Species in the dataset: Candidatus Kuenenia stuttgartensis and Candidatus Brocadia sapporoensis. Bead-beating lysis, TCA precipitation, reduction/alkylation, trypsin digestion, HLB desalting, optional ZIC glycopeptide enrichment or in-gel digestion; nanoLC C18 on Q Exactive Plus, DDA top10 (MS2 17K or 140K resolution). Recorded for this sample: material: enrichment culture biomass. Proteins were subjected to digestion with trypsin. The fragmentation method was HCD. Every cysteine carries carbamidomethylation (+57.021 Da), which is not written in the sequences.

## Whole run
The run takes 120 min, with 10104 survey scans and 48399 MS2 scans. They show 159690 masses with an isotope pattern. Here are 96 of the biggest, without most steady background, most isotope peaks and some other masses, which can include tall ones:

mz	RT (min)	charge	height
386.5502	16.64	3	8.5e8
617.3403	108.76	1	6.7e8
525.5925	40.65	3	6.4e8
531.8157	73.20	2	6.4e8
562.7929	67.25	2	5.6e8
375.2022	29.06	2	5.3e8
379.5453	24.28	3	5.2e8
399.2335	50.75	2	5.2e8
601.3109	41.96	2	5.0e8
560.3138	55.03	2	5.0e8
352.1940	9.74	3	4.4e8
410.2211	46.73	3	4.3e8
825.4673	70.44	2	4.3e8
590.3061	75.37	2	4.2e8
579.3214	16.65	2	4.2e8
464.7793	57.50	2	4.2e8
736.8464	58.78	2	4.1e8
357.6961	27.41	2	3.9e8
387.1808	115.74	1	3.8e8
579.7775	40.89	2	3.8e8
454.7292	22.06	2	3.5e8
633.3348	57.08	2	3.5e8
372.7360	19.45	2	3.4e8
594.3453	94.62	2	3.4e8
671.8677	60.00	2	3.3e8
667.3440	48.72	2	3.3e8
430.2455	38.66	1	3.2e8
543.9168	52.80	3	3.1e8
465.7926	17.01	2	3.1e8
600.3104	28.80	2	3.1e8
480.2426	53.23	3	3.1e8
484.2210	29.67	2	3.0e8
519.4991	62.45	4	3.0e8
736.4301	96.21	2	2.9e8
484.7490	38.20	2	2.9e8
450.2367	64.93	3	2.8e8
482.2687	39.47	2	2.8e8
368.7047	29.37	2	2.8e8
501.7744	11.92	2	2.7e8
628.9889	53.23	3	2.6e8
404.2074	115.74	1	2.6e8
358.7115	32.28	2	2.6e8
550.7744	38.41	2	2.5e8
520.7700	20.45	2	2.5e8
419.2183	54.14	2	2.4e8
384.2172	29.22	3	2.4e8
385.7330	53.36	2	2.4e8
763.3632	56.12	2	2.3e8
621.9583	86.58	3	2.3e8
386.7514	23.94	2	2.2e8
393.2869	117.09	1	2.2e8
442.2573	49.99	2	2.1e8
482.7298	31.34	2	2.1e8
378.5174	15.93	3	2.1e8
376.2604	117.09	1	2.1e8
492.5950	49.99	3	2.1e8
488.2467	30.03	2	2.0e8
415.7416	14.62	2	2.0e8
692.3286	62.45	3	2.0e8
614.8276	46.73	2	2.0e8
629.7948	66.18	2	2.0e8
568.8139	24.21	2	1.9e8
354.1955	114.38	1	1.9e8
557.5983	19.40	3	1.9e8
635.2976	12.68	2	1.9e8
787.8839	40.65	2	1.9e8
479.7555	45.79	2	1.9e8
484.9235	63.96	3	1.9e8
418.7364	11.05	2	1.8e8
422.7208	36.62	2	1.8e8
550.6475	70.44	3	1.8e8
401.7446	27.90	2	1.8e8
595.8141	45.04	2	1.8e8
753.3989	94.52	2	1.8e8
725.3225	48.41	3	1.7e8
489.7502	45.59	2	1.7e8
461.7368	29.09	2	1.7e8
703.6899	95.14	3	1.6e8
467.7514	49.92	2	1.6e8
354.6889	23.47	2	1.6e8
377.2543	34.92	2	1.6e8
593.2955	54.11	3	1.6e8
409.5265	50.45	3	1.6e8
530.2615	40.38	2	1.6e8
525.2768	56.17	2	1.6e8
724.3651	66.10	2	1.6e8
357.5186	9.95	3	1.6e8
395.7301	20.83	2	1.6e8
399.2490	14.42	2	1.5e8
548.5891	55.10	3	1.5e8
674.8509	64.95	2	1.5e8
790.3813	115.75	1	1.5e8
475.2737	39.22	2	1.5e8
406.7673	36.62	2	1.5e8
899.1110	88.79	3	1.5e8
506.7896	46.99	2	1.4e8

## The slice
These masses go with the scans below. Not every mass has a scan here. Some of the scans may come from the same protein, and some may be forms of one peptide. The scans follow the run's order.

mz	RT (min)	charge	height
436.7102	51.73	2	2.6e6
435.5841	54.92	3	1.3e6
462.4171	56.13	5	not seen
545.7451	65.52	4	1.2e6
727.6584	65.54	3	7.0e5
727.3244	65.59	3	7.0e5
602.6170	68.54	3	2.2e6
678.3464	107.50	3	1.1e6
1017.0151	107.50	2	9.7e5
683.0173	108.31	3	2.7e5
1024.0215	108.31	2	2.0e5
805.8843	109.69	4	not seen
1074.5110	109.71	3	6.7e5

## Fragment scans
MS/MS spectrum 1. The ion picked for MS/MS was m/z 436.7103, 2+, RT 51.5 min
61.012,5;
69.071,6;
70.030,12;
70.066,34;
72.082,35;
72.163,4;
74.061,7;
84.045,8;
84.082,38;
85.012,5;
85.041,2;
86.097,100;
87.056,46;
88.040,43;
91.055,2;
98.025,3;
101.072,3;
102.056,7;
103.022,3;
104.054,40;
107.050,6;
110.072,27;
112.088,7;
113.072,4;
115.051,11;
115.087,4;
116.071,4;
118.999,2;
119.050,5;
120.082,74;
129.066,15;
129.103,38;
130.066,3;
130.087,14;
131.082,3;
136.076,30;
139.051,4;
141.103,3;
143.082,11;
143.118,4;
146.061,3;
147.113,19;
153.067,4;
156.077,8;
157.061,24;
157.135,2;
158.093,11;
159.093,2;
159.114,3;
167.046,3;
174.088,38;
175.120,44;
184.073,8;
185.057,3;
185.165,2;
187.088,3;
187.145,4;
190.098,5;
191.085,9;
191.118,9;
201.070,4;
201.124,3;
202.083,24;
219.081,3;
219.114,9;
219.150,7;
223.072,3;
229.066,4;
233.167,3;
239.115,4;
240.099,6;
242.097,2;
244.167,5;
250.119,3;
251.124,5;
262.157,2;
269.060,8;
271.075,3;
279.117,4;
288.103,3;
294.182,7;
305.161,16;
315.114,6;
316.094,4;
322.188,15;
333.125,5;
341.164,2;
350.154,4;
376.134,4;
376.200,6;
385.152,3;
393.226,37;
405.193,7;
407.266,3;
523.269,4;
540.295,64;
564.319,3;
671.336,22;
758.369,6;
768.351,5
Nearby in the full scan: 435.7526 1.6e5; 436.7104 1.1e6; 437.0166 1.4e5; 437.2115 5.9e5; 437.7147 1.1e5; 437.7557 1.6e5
Best match: NSMFAFR (99%)
From: Putative bacteriochlorophyllide d C-12(1)-methyltransferase (KsCSTR_20980, Q1Q2X1, Kuenenia stuttgartiensis)
Annotation: y(1) at 175.120, y(2) at 322.188, y(3) at 393.226, y(4) at 540.295, y(5) at 671.336, y(6) at 758.369, b(2) at 202.083, b(3) at 333.125, y(1)-17 at 158.093, y(2)-17 at 305.161, y(3)-17 at 376.200, y(4)-17 at 523.269, b(2)-18 at 184.073, b(2)-17 at 185.057, b(3)-18 at 315.114, b(3)-17 at 316.094, a(1) at 87.056, a(2) at 174.088, int(MFA) at 350.154, imm M at 104.054, imm R-17 at 112.088, imm F at 120.082

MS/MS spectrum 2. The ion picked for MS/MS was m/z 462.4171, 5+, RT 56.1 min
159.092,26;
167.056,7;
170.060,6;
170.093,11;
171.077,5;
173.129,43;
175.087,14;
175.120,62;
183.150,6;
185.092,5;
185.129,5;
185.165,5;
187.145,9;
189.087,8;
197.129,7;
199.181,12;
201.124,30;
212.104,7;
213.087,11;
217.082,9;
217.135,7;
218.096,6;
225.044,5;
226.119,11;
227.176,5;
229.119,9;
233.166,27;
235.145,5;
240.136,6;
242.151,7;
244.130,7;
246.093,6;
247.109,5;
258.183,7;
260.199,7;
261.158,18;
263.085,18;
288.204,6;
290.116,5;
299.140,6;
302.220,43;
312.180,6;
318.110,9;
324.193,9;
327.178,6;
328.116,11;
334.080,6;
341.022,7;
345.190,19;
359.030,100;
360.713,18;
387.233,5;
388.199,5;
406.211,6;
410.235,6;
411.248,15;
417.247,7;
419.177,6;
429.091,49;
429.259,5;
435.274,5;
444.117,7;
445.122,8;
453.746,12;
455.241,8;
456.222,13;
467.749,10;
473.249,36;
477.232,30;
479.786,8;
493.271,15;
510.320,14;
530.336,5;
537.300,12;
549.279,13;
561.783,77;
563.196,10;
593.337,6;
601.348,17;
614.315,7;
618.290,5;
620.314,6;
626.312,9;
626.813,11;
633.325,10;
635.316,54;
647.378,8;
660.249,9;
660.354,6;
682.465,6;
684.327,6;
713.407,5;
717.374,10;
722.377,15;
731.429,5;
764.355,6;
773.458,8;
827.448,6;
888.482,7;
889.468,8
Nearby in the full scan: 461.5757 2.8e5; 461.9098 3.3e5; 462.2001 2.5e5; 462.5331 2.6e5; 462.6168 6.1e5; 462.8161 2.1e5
Best match: KNYPDDWEYYDTAHVVHR (99%)
From: Putative bacteriochlorophyllide d C-12(1)-methyltransferase (KsCSTR_20980, Q1Q2X1, Kuenenia stuttgartiensis)
Annotation: y(1) at 175.120, y(2) at 312.180, y(3) at 411.248, y(4) at 510.320, y(5) at 647.378, y(5)^2 at 324.193, y(7)^2 at 410.235, y(8)^2 at 467.749, y(9)^2 at 549.279, b(3) at 406.211, b(5) at 618.290, b(2)-17 at 226.119, b(3)-18 at 388.199, imm W at 159.092

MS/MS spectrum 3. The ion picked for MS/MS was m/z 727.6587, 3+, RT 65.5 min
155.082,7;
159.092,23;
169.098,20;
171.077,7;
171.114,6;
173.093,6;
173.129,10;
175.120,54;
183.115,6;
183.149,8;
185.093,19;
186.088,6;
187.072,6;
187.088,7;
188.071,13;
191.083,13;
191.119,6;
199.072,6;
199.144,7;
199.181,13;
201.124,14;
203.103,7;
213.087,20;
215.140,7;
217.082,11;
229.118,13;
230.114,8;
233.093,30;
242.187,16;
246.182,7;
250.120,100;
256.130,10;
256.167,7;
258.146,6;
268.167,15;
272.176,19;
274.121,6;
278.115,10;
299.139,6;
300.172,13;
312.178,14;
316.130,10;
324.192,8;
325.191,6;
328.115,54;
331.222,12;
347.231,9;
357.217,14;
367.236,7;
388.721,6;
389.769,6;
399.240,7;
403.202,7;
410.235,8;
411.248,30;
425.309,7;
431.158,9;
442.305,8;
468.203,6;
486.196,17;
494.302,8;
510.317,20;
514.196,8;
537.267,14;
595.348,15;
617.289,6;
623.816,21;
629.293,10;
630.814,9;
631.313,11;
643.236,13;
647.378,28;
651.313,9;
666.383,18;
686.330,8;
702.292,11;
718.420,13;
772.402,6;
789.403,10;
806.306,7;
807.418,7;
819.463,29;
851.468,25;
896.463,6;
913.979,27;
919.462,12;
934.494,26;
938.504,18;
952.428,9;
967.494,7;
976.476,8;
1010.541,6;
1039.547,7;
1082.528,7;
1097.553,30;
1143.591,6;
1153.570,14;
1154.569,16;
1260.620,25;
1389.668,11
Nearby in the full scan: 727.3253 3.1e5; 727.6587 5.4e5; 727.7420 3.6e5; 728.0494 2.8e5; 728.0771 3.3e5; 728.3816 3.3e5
Best match: NYPDDWEYYDTAHVVHR selected as M+1 (99%)
From: Putative bacteriochlorophyllide d C-12(1)-methyltransferase (KsCSTR_20980, Q1Q2X1, Kuenenia stuttgartiensis)
Annotation: y(1) at 175.120, y(2) at 312.178, y(3) at 411.248, y(4) at 510.317, y(5) at 647.378, y(5)^2 at 324.192, y(6) at 718.420, y(7) at 819.463, y(7)^2 at 410.235, y(8) at 934.494, y(9) at 1097.553, y(10) at 1260.620, y(10)^2 at 630.814, y(11) at 1389.668, b(2) at 278.115, y(11)-18^2 at 686.330, a(2) at 250.120, int(PDD) at 328.115, int(DWE) at 431.158, int(PDDW) at 514.196, int(PDDWE) at 643.236, int(PDDWEY) at 806.306, imm W at 159.092, y(10)^2 iso1 at 631.313

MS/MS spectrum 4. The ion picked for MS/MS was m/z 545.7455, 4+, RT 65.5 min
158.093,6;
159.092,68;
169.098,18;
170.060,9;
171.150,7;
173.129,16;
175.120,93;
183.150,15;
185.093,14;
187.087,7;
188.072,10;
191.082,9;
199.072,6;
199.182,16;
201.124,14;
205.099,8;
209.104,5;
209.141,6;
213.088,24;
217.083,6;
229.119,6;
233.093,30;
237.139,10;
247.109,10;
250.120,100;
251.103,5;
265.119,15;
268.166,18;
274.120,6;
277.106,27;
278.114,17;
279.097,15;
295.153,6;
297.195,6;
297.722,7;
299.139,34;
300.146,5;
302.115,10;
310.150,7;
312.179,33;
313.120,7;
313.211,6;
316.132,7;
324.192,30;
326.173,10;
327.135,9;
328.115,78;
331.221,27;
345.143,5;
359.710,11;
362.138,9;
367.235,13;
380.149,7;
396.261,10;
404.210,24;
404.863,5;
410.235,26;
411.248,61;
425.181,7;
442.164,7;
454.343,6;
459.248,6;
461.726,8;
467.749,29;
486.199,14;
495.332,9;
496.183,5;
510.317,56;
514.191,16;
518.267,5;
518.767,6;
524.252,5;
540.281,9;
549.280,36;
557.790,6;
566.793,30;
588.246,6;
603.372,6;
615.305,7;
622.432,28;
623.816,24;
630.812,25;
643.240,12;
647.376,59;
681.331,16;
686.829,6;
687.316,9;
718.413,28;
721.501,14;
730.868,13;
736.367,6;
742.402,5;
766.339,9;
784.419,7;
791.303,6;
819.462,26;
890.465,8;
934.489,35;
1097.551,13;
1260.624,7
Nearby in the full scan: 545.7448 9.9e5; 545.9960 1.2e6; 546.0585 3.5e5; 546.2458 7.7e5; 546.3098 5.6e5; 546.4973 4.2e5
Compared with scan 2, the neutral mass is about 128.10 Da lighter. The peaks in common include scan 2's y(2), y(3), y(4), y(5), y(5)^2, y(7)^2, y(8)^2 and y(9)^2. Moved by the same mass: scan 2's b(3) to 278.114 (b(2) here).
Best match: NYPDDWEYYDTAHVVHR (99%)
From: Putative bacteriochlorophyllide d C-12(1)-methyltransferase (KsCSTR_20980, Q1Q2X1, Kuenenia stuttgartiensis)
Annotation: y(1) at 175.120, y(2) at 312.179, y(3) at 411.248, y(4) at 510.317, y(5) at 647.376, y(5)^2 at 324.192, y(6) at 718.413, y(6)^2 at 359.710, y(7) at 819.462, y(7)^2 at 410.235, y(8) at 934.489, y(8)^2 at 467.749, y(9) at 1097.551, y(9)^2 at 549.280, y(10) at 1260.624, y(10)^2 at 630.812, b(2) at 278.114, b(6) at 791.303, y(1)-17 at 158.093, y(2)-17 at 295.153, y(9)-18^2 at 540.281, a(2) at 250.120, int(PD-28) at 185.093, int(DT-18) at 199.072, int(AH) at 209.104, int(PD) at 213.088, int(DT) at 217.083, int(YD-28) at 251.103, int(DW-28) at 274.120, int(YD) at 279.097, int(YY-28) at 299.139, int(DW) at 302.115, int(TAH) at 310.150, int(WE) at 316.132, int(YY) at 327.135, int(PDD) at 328.115, int(YDT-18) at 362.138, int(YDT) at 380.149, int(DTAH) at 425.181, int(YYD) at 442.164, int(PDDWE) at 643.240, imm W at 159.092

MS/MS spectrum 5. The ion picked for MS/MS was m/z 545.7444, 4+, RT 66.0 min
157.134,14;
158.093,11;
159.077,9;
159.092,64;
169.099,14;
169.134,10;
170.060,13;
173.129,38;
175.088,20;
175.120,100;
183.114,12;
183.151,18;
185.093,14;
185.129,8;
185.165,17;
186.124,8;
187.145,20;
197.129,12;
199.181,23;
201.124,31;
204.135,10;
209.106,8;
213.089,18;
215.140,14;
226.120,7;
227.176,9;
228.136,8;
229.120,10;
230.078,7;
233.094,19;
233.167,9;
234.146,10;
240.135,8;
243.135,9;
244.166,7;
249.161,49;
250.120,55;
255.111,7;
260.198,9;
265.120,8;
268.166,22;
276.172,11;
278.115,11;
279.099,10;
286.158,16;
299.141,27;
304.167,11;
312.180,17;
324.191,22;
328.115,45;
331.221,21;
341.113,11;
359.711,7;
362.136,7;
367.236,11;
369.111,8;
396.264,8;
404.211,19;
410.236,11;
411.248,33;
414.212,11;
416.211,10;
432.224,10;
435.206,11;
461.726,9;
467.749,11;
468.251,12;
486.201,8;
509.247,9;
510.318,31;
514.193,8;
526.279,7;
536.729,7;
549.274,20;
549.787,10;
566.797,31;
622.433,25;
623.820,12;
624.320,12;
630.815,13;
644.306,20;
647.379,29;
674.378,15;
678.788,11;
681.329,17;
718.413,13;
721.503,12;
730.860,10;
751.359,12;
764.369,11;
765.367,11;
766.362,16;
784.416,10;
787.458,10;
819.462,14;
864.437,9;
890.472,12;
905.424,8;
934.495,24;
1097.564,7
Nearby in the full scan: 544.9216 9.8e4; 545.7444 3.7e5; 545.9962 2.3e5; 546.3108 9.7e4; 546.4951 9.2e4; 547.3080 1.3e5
Same precursor as scan 4 and at about the same time. Shared peaks include scan 4's y(6), y(6)^2, y(7), y(7)^2, y(8), y(8)^2, y(9) and y(10)^2.
Best match: NYPDDWEYYDTAHVVHR (99%)
From: Putative bacteriochlorophyllide d C-12(1)-methyltransferase (KsCSTR_20980, Q1Q2X1, Kuenenia stuttgartiensis)
Annotation: y(1) at 175.120, y(2) at 312.180, y(3) at 411.248, y(4) at 510.318, y(5) at 647.379, y(5)^2 at 324.191, y(6) at 718.413, y(6)^2 at 359.711, y(7) at 819.462, y(7)^2 at 410.236, y(8) at 934.495, y(8)^2 at 467.749, y(9) at 1097.564, y(10)^2 at 630.815, b(2) at 278.115, y(1)-17 at 158.093, a(2) at 250.120, int(PDD) at 328.115, int(PDDW) at 514.193, imm W at 159.092, y(8)^2 iso1 at 468.251

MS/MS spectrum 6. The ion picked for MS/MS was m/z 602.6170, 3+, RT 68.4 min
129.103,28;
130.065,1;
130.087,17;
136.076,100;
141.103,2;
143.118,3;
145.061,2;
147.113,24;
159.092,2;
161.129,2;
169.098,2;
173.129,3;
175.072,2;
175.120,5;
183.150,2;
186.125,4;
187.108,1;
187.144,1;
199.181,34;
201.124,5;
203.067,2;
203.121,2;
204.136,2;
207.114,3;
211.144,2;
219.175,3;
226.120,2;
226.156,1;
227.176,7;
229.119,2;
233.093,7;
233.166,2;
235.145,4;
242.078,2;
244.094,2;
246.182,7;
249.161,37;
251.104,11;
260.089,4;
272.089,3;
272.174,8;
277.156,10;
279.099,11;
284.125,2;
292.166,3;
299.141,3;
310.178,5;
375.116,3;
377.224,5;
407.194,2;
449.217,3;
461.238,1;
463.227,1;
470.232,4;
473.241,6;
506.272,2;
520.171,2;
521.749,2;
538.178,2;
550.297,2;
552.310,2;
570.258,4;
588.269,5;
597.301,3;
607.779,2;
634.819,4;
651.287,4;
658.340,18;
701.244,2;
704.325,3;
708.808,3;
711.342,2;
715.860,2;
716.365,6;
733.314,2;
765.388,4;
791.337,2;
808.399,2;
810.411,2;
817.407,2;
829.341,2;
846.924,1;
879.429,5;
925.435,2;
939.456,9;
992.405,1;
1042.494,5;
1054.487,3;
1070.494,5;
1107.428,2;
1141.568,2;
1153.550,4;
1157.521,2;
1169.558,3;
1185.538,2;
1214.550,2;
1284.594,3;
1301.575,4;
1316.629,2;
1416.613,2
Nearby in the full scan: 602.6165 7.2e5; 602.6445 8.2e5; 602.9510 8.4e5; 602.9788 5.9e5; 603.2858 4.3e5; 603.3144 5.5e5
Best match: LLYDSGDYYKDYYK (99%)
From: Putative bacteriochlorophyllide d C-12(1)-methyltransferase (KsCSTR_20980, Q1Q2X1, Kuenenia stuttgartiensis)
Annotation: y(1) at 147.113, y(2) at 310.178, y(3) at 473.241, y(4) at 588.269, y(5) at 716.365, y(6) at 879.429, y(7) at 1042.494, y(7)^2 at 521.749, y(8) at 1157.521, y(9) at 1214.550, y(9)^2 at 607.779, y(10) at 1301.575, y(10)^2 at 651.287, y(11) at 1416.613, y(11)^2 at 708.808, b(2) at 227.176, y(1)-18 at 129.103, y(1)-17 at 130.087, y(2)-18 at 292.166, y(4)-18 at 570.258, a(2) at 199.181, int(SG) at 145.061, int(DS-28) at 175.072, int(DS) at 203.067, int(DSG-18) at 242.078, int(LY-28) at 249.161, int(YD-28) at 251.104, int(DSG) at 260.089, int(LY) at 277.156, int(YD) at 279.099, int(DSGD) at 375.116, int(YKD) at 407.194, imm Y at 136.076

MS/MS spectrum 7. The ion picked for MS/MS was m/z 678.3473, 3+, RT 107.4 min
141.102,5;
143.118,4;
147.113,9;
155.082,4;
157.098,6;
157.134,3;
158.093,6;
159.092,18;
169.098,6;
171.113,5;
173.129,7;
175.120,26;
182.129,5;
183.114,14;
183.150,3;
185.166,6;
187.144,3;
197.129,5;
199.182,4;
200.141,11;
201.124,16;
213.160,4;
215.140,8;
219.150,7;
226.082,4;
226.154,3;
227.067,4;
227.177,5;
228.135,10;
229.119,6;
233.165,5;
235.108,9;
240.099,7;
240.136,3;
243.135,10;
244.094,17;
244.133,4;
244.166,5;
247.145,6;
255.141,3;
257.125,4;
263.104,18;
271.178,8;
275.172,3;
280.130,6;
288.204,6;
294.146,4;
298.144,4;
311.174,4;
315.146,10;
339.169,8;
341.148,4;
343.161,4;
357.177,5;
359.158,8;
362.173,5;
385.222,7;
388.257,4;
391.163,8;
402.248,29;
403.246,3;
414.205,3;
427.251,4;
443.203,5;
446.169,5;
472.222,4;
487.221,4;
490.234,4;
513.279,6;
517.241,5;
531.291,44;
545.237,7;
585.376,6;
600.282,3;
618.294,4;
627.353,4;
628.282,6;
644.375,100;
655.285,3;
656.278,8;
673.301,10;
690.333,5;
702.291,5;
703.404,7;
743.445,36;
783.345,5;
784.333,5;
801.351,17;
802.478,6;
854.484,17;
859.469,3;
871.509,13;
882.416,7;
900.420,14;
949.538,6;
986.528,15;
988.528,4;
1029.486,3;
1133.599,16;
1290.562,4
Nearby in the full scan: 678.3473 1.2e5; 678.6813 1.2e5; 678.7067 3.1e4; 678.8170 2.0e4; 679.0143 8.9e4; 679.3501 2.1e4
Best match: VGSDWQQVFDQVLENLR (99%)
From: Putative bacteriochlorophyllide d C-12(1)-methyltransferase (KsCSTR_20980, Q1Q2X1, Kuenenia stuttgartiensis)
Annotation: y(1) at 175.120, y(2) at 288.204, y(3) at 402.248, y(4) at 531.291, y(5) at 644.375, y(6) at 743.445, y(7) at 871.509, y(8) at 986.528, y(9) at 1133.599, b(2) at 157.098, b(3) at 244.133, b(4) at 359.158, b(5) at 545.237, b(6) at 673.301, b(7) at 801.351, b(8) at 900.420, y(1)-17 at 158.093, y(2)-17 at 271.178, y(3)-17 at 385.222, y(4)-18 at 513.279, y(5)-17 at 627.353, y(7)-17 at 854.484, y(7)-18^2 at 427.251, b(4)-18 at 341.148, b(6)-18 at 655.285, b(7)-18 at 783.345, b(7)-17 at 784.333, b(8)-18 at 882.416, b(9)-18 at 1029.486, a(5) at 517.241, int(VL-28) at 185.166, int(QV-28) at 200.141, int(VL) at 213.160, int(LE-28) at 215.140, int(VF-28) at 219.150, int(QV) at 228.135, int(FD-28) at 235.108, int(LE) at 243.135, int(DQ) at 244.094, int(VF) at 247.145, int(QQ) at 257.125, int(FD) at 263.104, int(WQ) at 315.146, int(LEN-18) at 339.169, int(DQV) at 343.161, int(LEN) at 357.177, int(VFD) at 362.173, int(FDQ) at 391.163, int(WQQ) at 443.203, int(GSDW) at 446.169, int(QVFD) at 490.234, imm W at 159.092

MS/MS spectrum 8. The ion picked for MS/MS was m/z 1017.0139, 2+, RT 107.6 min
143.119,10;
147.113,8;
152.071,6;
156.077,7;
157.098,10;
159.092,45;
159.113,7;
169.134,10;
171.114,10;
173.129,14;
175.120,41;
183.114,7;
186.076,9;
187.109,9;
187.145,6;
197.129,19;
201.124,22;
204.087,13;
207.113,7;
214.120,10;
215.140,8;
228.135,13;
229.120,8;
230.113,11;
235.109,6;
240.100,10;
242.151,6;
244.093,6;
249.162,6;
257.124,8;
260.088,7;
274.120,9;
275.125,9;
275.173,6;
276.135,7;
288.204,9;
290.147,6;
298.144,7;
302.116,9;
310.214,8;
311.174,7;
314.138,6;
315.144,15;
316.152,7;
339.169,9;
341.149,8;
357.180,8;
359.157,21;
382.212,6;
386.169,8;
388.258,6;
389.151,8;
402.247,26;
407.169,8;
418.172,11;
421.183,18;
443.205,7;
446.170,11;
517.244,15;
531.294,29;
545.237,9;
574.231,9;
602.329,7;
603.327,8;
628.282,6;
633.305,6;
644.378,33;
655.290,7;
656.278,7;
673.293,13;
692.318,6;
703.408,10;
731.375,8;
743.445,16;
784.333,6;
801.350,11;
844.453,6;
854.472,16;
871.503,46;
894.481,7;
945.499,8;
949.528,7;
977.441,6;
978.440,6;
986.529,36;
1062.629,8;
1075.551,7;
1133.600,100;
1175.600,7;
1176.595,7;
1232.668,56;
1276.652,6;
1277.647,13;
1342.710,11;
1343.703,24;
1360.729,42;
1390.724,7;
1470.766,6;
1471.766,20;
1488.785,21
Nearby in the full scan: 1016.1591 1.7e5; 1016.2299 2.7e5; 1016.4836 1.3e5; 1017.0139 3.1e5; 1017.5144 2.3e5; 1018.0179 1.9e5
Same neutral mass as scan 7, in a different charge state and at about the same time. The peaks in common include scan 7's y(2), y(3), y(4), y(5), y(6), y(7), y(8) and y(9).
Best match: VGSDWQQVFDQVLENLR (99%)
From: Putative bacteriochlorophyllide d C-12(1)-methyltransferase (KsCSTR_20980, Q1Q2X1, Kuenenia stuttgartiensis)
Annotation: y(1) at 175.120, y(2) at 288.204, y(3) at 402.247, y(4) at 531.294, y(5) at 644.378, y(6) at 743.445, y(7) at 871.503, y(8) at 986.529, y(9) at 1133.600, y(10) at 1232.668, y(11) at 1360.729, y(12) at 1488.785, b(2) at 157.098, b(4) at 359.157, b(5) at 545.237, b(6) at 673.293, b(7) at 801.350, y(7)-17 at 854.472, y(11)-18 at 1342.710, y(11)-17 at 1343.703, y(12)-18 at 1470.766, y(12)-17 at 1471.766, b(4)-18 at 341.149, b(6)-18 at 655.290, b(7)-17 at 784.333, a(5) at 517.244, int(QV) at 228.135, int(DQ) at 244.093, int(QQ) at 257.124, int(GSD) at 260.088, int(DW-28) at 274.120, int(DW) at 302.116, int(WQ) at 315.144, int(LEN-18) at 339.169, int(LEN) at 357.180, int(WQQ) at 443.205, int(GSDW) at 446.170, imm W at 159.092
Probably co-isolated: GITQIGLSSGIPVIYGVITTETLEQAIDR/3 at m/z 1015.56, with b(2) at 171.114, y(2) at 290.147, y(5) at 602.329, y(6) at 731.375, y(7) at 844.453, y(8) at 945.499, y(10) at 1175.600

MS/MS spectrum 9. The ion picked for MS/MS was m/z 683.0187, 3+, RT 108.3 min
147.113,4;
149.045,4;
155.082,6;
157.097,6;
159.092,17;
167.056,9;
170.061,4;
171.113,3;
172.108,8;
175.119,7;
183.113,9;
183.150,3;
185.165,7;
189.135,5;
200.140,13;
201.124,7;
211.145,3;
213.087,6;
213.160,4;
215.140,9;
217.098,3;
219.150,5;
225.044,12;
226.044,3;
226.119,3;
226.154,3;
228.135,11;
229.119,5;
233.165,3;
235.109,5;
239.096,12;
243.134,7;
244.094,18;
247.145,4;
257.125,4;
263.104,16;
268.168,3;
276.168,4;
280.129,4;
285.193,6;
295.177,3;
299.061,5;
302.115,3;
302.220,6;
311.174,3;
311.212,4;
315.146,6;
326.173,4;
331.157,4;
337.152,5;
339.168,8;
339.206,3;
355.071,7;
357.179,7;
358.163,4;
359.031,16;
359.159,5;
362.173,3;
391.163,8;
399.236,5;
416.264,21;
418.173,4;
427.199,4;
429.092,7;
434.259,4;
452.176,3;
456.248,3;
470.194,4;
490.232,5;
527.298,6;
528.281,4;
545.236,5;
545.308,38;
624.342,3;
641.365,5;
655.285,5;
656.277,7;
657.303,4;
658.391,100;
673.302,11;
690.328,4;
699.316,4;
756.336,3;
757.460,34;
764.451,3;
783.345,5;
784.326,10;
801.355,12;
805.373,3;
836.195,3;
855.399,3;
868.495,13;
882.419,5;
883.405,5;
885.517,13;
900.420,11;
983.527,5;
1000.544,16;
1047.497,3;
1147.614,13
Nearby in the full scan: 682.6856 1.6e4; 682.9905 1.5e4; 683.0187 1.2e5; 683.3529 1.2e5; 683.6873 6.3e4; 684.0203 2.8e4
Compared with scan 7, this peptide measures about 14.01 Da heavier. Shared peaks include scan 7's b(2), b(4), b(5), b(6), b(7) and b(8). Moved by the same mass: scan 7's y(1) to 189.135, y(2) to 302.220, y(3) to 416.264, y(4) to 545.308, y(5) to 658.391.
Best match: VGSDWQQVFDQVLENLR(+14.02) (90%)
From: Putative bacteriochlorophyllide d C-12(1)-methyltransferase (KsCSTR_20980, Q1Q2X1, Kuenenia stuttgartiensis)
Annotation: y(1) at 189.135, y(2) at 302.220, y(3) at 416.264, y(4) at 545.308, y(5) at 658.391, y(6) at 757.460, y(7) at 885.517, y(8) at 1000.544, y(9) at 1147.614, b(2) at 157.097, b(4) at 359.159, b(5) at 545.236, b(6) at 673.302, b(7) at 801.355, b(8) at 900.420, b(9) at 1047.497, y(1)-17 at 172.108, y(2)-17 at 285.193, y(3)-17 at 399.236, y(4)-18 at 527.298, y(4)-17 at 528.281, y(5)-17 at 641.365, y(7)-17 at 868.495, y(7)-18^2 at 434.259, y(8)-17 at 983.527, b(3)-18 at 226.119, b(6)-18 at 655.285, b(6)-17 at 656.277, b(7)-18 at 783.345, b(7)-17 at 784.326, b(8)-18 at 882.419, b(8)-17 at 883.405, int(VL-28) at 185.165, int(QV-28) at 200.140, int(VL) at 213.160, int(LE-28) at 215.140, int(VF-28) at 219.150, int(QV) at 228.135, int(FD-28) at 235.109, int(LE) at 243.134, int(DQ) at 244.094, int(VF) at 247.145, int(QQ) at 257.125, int(FD) at 263.104, int(DW) at 302.115, int(WQ) at 315.146, int(LEN-18) at 339.168, int(LEN) at 357.179, int(VFD) at 362.173, int(FDQ) at 391.163, int(DQVL) at 456.248, int(QVFD) at 490.232, imm W at 159.092

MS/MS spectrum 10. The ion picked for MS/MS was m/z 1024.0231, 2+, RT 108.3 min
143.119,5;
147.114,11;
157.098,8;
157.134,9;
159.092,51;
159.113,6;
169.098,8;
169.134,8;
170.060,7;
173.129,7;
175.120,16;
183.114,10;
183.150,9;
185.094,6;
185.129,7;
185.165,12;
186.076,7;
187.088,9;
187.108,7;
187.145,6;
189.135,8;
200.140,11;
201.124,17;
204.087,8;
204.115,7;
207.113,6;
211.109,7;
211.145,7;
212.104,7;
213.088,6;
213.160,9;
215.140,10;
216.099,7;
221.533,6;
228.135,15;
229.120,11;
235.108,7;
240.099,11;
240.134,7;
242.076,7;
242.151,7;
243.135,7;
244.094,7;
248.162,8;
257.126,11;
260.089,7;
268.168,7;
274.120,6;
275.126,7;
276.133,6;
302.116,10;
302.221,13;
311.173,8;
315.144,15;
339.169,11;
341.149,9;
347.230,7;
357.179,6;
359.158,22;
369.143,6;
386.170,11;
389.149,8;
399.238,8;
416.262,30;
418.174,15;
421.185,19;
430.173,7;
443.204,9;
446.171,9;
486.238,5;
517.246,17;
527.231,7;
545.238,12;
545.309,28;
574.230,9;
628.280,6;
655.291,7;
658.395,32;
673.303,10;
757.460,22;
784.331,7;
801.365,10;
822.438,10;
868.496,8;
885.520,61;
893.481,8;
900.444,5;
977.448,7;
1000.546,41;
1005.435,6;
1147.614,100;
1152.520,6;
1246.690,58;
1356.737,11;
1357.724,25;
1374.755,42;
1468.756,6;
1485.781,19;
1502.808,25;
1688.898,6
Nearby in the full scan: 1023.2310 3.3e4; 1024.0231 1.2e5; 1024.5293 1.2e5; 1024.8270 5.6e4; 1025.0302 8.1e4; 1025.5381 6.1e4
Same neutral mass as scan 9, in a different charge state and at about the same time. Recurring here: scan 9's y(2), y(3), y(4), y(5), y(6), y(7), y(8) and y(9).
Best match: VGSDWQQVFDQVLENLR(+14.02) (80%); or something unlisted (20%)
From: Putative bacteriochlorophyllide d C-12(1)-methyltransferase (KsCSTR_20980, Q1Q2X1, Kuenenia stuttgartiensis), if the peptide is right
Annotation: y(1) at 189.135, y(2) at 302.221, y(3) at 416.262, y(4) at 545.309, y(5) at 658.395, y(6) at 757.460, y(7) at 885.520, y(8) at 1000.546, y(9) at 1147.614, y(10) at 1246.690, y(11) at 1374.755, y(12) at 1502.808, y(13) at 1688.898, b(2) at 157.098, b(4) at 359.158, b(5) at 545.238, b(6) at 673.303, b(7) at 801.365, y(3)-17 at 399.238, y(7)-17 at 868.496, y(11)-18 at 1356.737, y(11)-17 at 1357.724, y(12)-17 at 1485.781, b(4)-18 at 341.149, b(5)-18 at 527.231, b(6)-18 at 655.291, b(7)-17 at 784.331, a(5) at 517.246, int(VL-28) at 185.165, int(QV-28) at 200.140, int(VL) at 213.160, int(LE-28) at 215.140, int(DQ-28) at 216.099, int(QV) at 228.135, int(GSD-18) at 242.076, int(LE) at 243.135, int(DQ) at 244.094, int(QQ) at 257.126, int(GSD) at 260.089, int(DW-28) at 274.120, int(DW) at 302.116, int(LEN-18) at 339.169, int(LEN) at 357.179, int(SDW) at 389.149, int(DWQ) at 430.173, int(WQQ) at 443.204, int(GSDW) at 446.171, imm W at 159.092

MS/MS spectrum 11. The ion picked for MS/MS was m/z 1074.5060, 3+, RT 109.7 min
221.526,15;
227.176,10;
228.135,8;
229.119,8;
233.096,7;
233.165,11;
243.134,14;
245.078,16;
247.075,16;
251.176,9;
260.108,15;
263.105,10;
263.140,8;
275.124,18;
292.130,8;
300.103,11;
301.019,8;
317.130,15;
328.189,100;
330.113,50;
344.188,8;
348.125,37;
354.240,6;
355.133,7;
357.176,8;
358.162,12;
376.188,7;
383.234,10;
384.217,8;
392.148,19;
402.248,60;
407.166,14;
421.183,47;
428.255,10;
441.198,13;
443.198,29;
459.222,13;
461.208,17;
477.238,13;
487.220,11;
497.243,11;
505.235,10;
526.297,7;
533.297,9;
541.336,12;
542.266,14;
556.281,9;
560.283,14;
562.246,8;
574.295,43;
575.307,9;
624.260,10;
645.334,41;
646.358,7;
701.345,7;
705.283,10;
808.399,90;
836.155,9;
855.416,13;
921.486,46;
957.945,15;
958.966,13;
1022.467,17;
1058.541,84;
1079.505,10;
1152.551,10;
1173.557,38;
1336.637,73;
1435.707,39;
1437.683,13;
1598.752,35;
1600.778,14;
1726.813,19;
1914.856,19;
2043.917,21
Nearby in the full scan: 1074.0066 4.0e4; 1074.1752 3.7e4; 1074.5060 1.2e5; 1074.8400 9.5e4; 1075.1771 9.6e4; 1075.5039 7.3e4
Best match: LVDMTLEDFIEGMQYVYDHIYAGDNLR selected as M+1 (99%)
From: Putative bacteriochlorophyllide d C-12(1)-methyltransferase (KsCSTR_20980, Q1Q2X1, Kuenenia stuttgartiensis)
Annotation: y(3) at 402.248, y(5) at 574.295, y(6) at 645.334, y(7) at 808.399, y(8) at 921.486, y(9) at 1058.541, y(10) at 1173.557, y(11) at 1336.637, y(12) at 1435.707, y(13) at 1598.752, y(14) at 1726.813, y(16) at 1914.856, y(16)^2 at 957.945, y(17) at 2043.917, y(17)^2 at 1022.467, y(19)^2 at 1152.551, b(3) at 328.189, b(4) at 459.222, b(5) at 560.283, y(5)-18 at 556.281, y(14)-17^2 at 855.416, b(5)-18 at 542.266, int(NL) at 228.135, int(MT) at 233.096, int(LE) at 243.134, int(ED) at 245.078, int(DM) at 247.075, int(MQ) at 260.108, int(DF) at 263.105, int(YV) at 263.140, int(QY) at 292.130, int(GMQ) at 317.130, int(DMT-18) at 330.113, int(DMT) at 348.125, int(LED) at 358.162, int(DFI) at 376.188, int(EDF) at 392.148, int(DMTL) at 461.208

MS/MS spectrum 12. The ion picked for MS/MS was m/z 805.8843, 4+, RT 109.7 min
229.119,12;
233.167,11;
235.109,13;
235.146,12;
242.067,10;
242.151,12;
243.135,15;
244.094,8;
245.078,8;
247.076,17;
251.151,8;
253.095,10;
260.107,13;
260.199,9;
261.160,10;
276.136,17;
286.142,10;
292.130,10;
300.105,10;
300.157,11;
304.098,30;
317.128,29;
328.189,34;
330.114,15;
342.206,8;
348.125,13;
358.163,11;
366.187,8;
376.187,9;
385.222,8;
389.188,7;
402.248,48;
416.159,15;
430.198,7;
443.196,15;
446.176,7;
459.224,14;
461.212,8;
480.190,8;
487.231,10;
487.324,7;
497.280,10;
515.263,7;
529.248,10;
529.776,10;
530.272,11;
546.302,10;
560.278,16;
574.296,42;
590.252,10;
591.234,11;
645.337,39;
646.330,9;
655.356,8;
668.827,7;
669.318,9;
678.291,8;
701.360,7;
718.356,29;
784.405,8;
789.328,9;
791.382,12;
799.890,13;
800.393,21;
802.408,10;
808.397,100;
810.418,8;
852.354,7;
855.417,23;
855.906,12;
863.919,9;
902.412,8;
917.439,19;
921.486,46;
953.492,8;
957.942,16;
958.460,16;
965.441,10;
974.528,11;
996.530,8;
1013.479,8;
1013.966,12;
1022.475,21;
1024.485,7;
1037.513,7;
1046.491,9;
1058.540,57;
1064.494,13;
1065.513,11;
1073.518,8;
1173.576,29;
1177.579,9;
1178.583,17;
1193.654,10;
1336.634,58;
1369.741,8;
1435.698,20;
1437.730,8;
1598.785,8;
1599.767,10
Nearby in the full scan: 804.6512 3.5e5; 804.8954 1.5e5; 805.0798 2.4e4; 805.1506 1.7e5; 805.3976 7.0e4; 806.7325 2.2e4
Best match: LVDMTLEDFIEGMQYVYDHIYAGDNLR (99%)
From: Putative bacteriochlorophyllide d C-12(1)-methyltransferase (KsCSTR_20980, Q1Q2X1, Kuenenia stuttgartiensis)
Annotation: y(3) at 402.248, y(5) at 574.296, y(6) at 645.337, y(7) at 808.397, y(8) at 921.486, y(9) at 1058.540, y(9)^2 at 529.776, y(10) at 1173.576, y(11) at 1336.634, y(11)^2 at 668.827, y(12) at 1435.698, y(12)^2 at 718.356, y(13) at 1598.785, y(13)^2 at 799.890, y(14)^2 at 863.919, y(16)^2 at 957.942, y(17)^2 at 1022.475, b(3) at 328.189, b(4) at 459.224, b(5) at 560.278, b(7) at 802.408, b(8) at 917.439, b(9) at 1064.494, b(10) at 1177.579, y(3)-17 at 385.222, y(7)-17 at 791.382, y(14)-17^2 at 855.417, y(17)-18^2 at 1013.479, y(17)-17^2 at 1013.966, b(6)-18 at 655.356, b(7)-18 at 784.405, b(9)-18 at 1046.491, int(FI-28) at 233.167, int(YA) at 235.109, int(LE) at 243.135, int(AGD) at 244.094, int(ED) at 245.078, int(DM) at 247.076, int(HI) at 251.151, int(DH) at 253.095, int(MQ) at 260.107, int(FI) at 261.160, int(QY) at 292.130, int(IEG) at 300.157, int(GMQ) at 317.128, int(DMT-18) at 330.114, int(DMT) at 348.125, int(LED) at 358.163, int(DFI) at 376.187, int(YDH) at 416.159, int(EGMQ) at 446.176, int(DMTL) at 461.212, y(13)^2 iso1 at 800.393

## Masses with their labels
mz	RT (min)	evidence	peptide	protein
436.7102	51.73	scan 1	NSMFAFR	Putative bacteriochlorophyllide d C-12(1)-methyltransferase (Q1Q2X1)
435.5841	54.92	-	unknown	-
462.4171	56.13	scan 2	KNYPDDWEYYDTAHVVHR	Putative bacteriochlorophyllide d C-12(1)-methyltransferase (Q1Q2X1)
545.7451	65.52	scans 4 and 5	NYPDDWEYYDTAHVVHR	Putative bacteriochlorophyllide d C-12(1)-methyltransferase (Q1Q2X1)
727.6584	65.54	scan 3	NYPDDWEYYDTAHVVHR selected as M+1	Putative bacteriochlorophyllide d C-12(1)-methyltransferase (Q1Q2X1)
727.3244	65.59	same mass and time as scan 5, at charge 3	NYPDDWEYYDTAHVVHR	Putative bacteriochlorophyllide d C-12(1)-methyltransferase (Q1Q2X1)
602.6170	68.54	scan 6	LLYDSGDYYKDYYK	Putative bacteriochlorophyllide d C-12(1)-methyltransferase (Q1Q2X1)
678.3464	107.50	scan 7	VGSDWQQVFDQVLENLR	Putative bacteriochlorophyllide d C-12(1)-methyltransferase (Q1Q2X1)
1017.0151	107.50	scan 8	VGSDWQQVFDQVLENLR	Putative bacteriochlorophyllide d C-12(1)-methyltransferase (Q1Q2X1)
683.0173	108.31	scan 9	VGSDWQQVFDQVLENLR(+14.02)	Putative bacteriochlorophyllide d C-12(1)-methyltransferase (Q1Q2X1)
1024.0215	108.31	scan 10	VGSDWQQVFDQVLENLR(+14.02) (uncertain)	Putative bacteriochlorophyllide d C-12(1)-methyltransferase (Q1Q2X1), if the peptide is right
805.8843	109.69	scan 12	LVDMTLEDFIEGMQYVYDHIYAGDNLR	Putative bacteriochlorophyllide d C-12(1)-methyltransferase (Q1Q2X1)
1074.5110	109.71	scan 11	LVDMTLEDFIEGMQYVYDHIYAGDNLR selected as M+1	Putative bacteriochlorophyllide d C-12(1)-methyltransferase (Q1Q2X1)

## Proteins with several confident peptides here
- Scans 1, 2, 3, 4, 5, 6, 7, 8, 9, 11 and 12: 6 peptides of Putative bacteriochlorophyllide d C-12(1)-methyltransferase (KsCSTR_20980, Q1Q2X1, Kuenenia stuttgartiensis). These scans cover residues 373-417 and 432-469 of its 486 residues. Scan 10 may belong here too.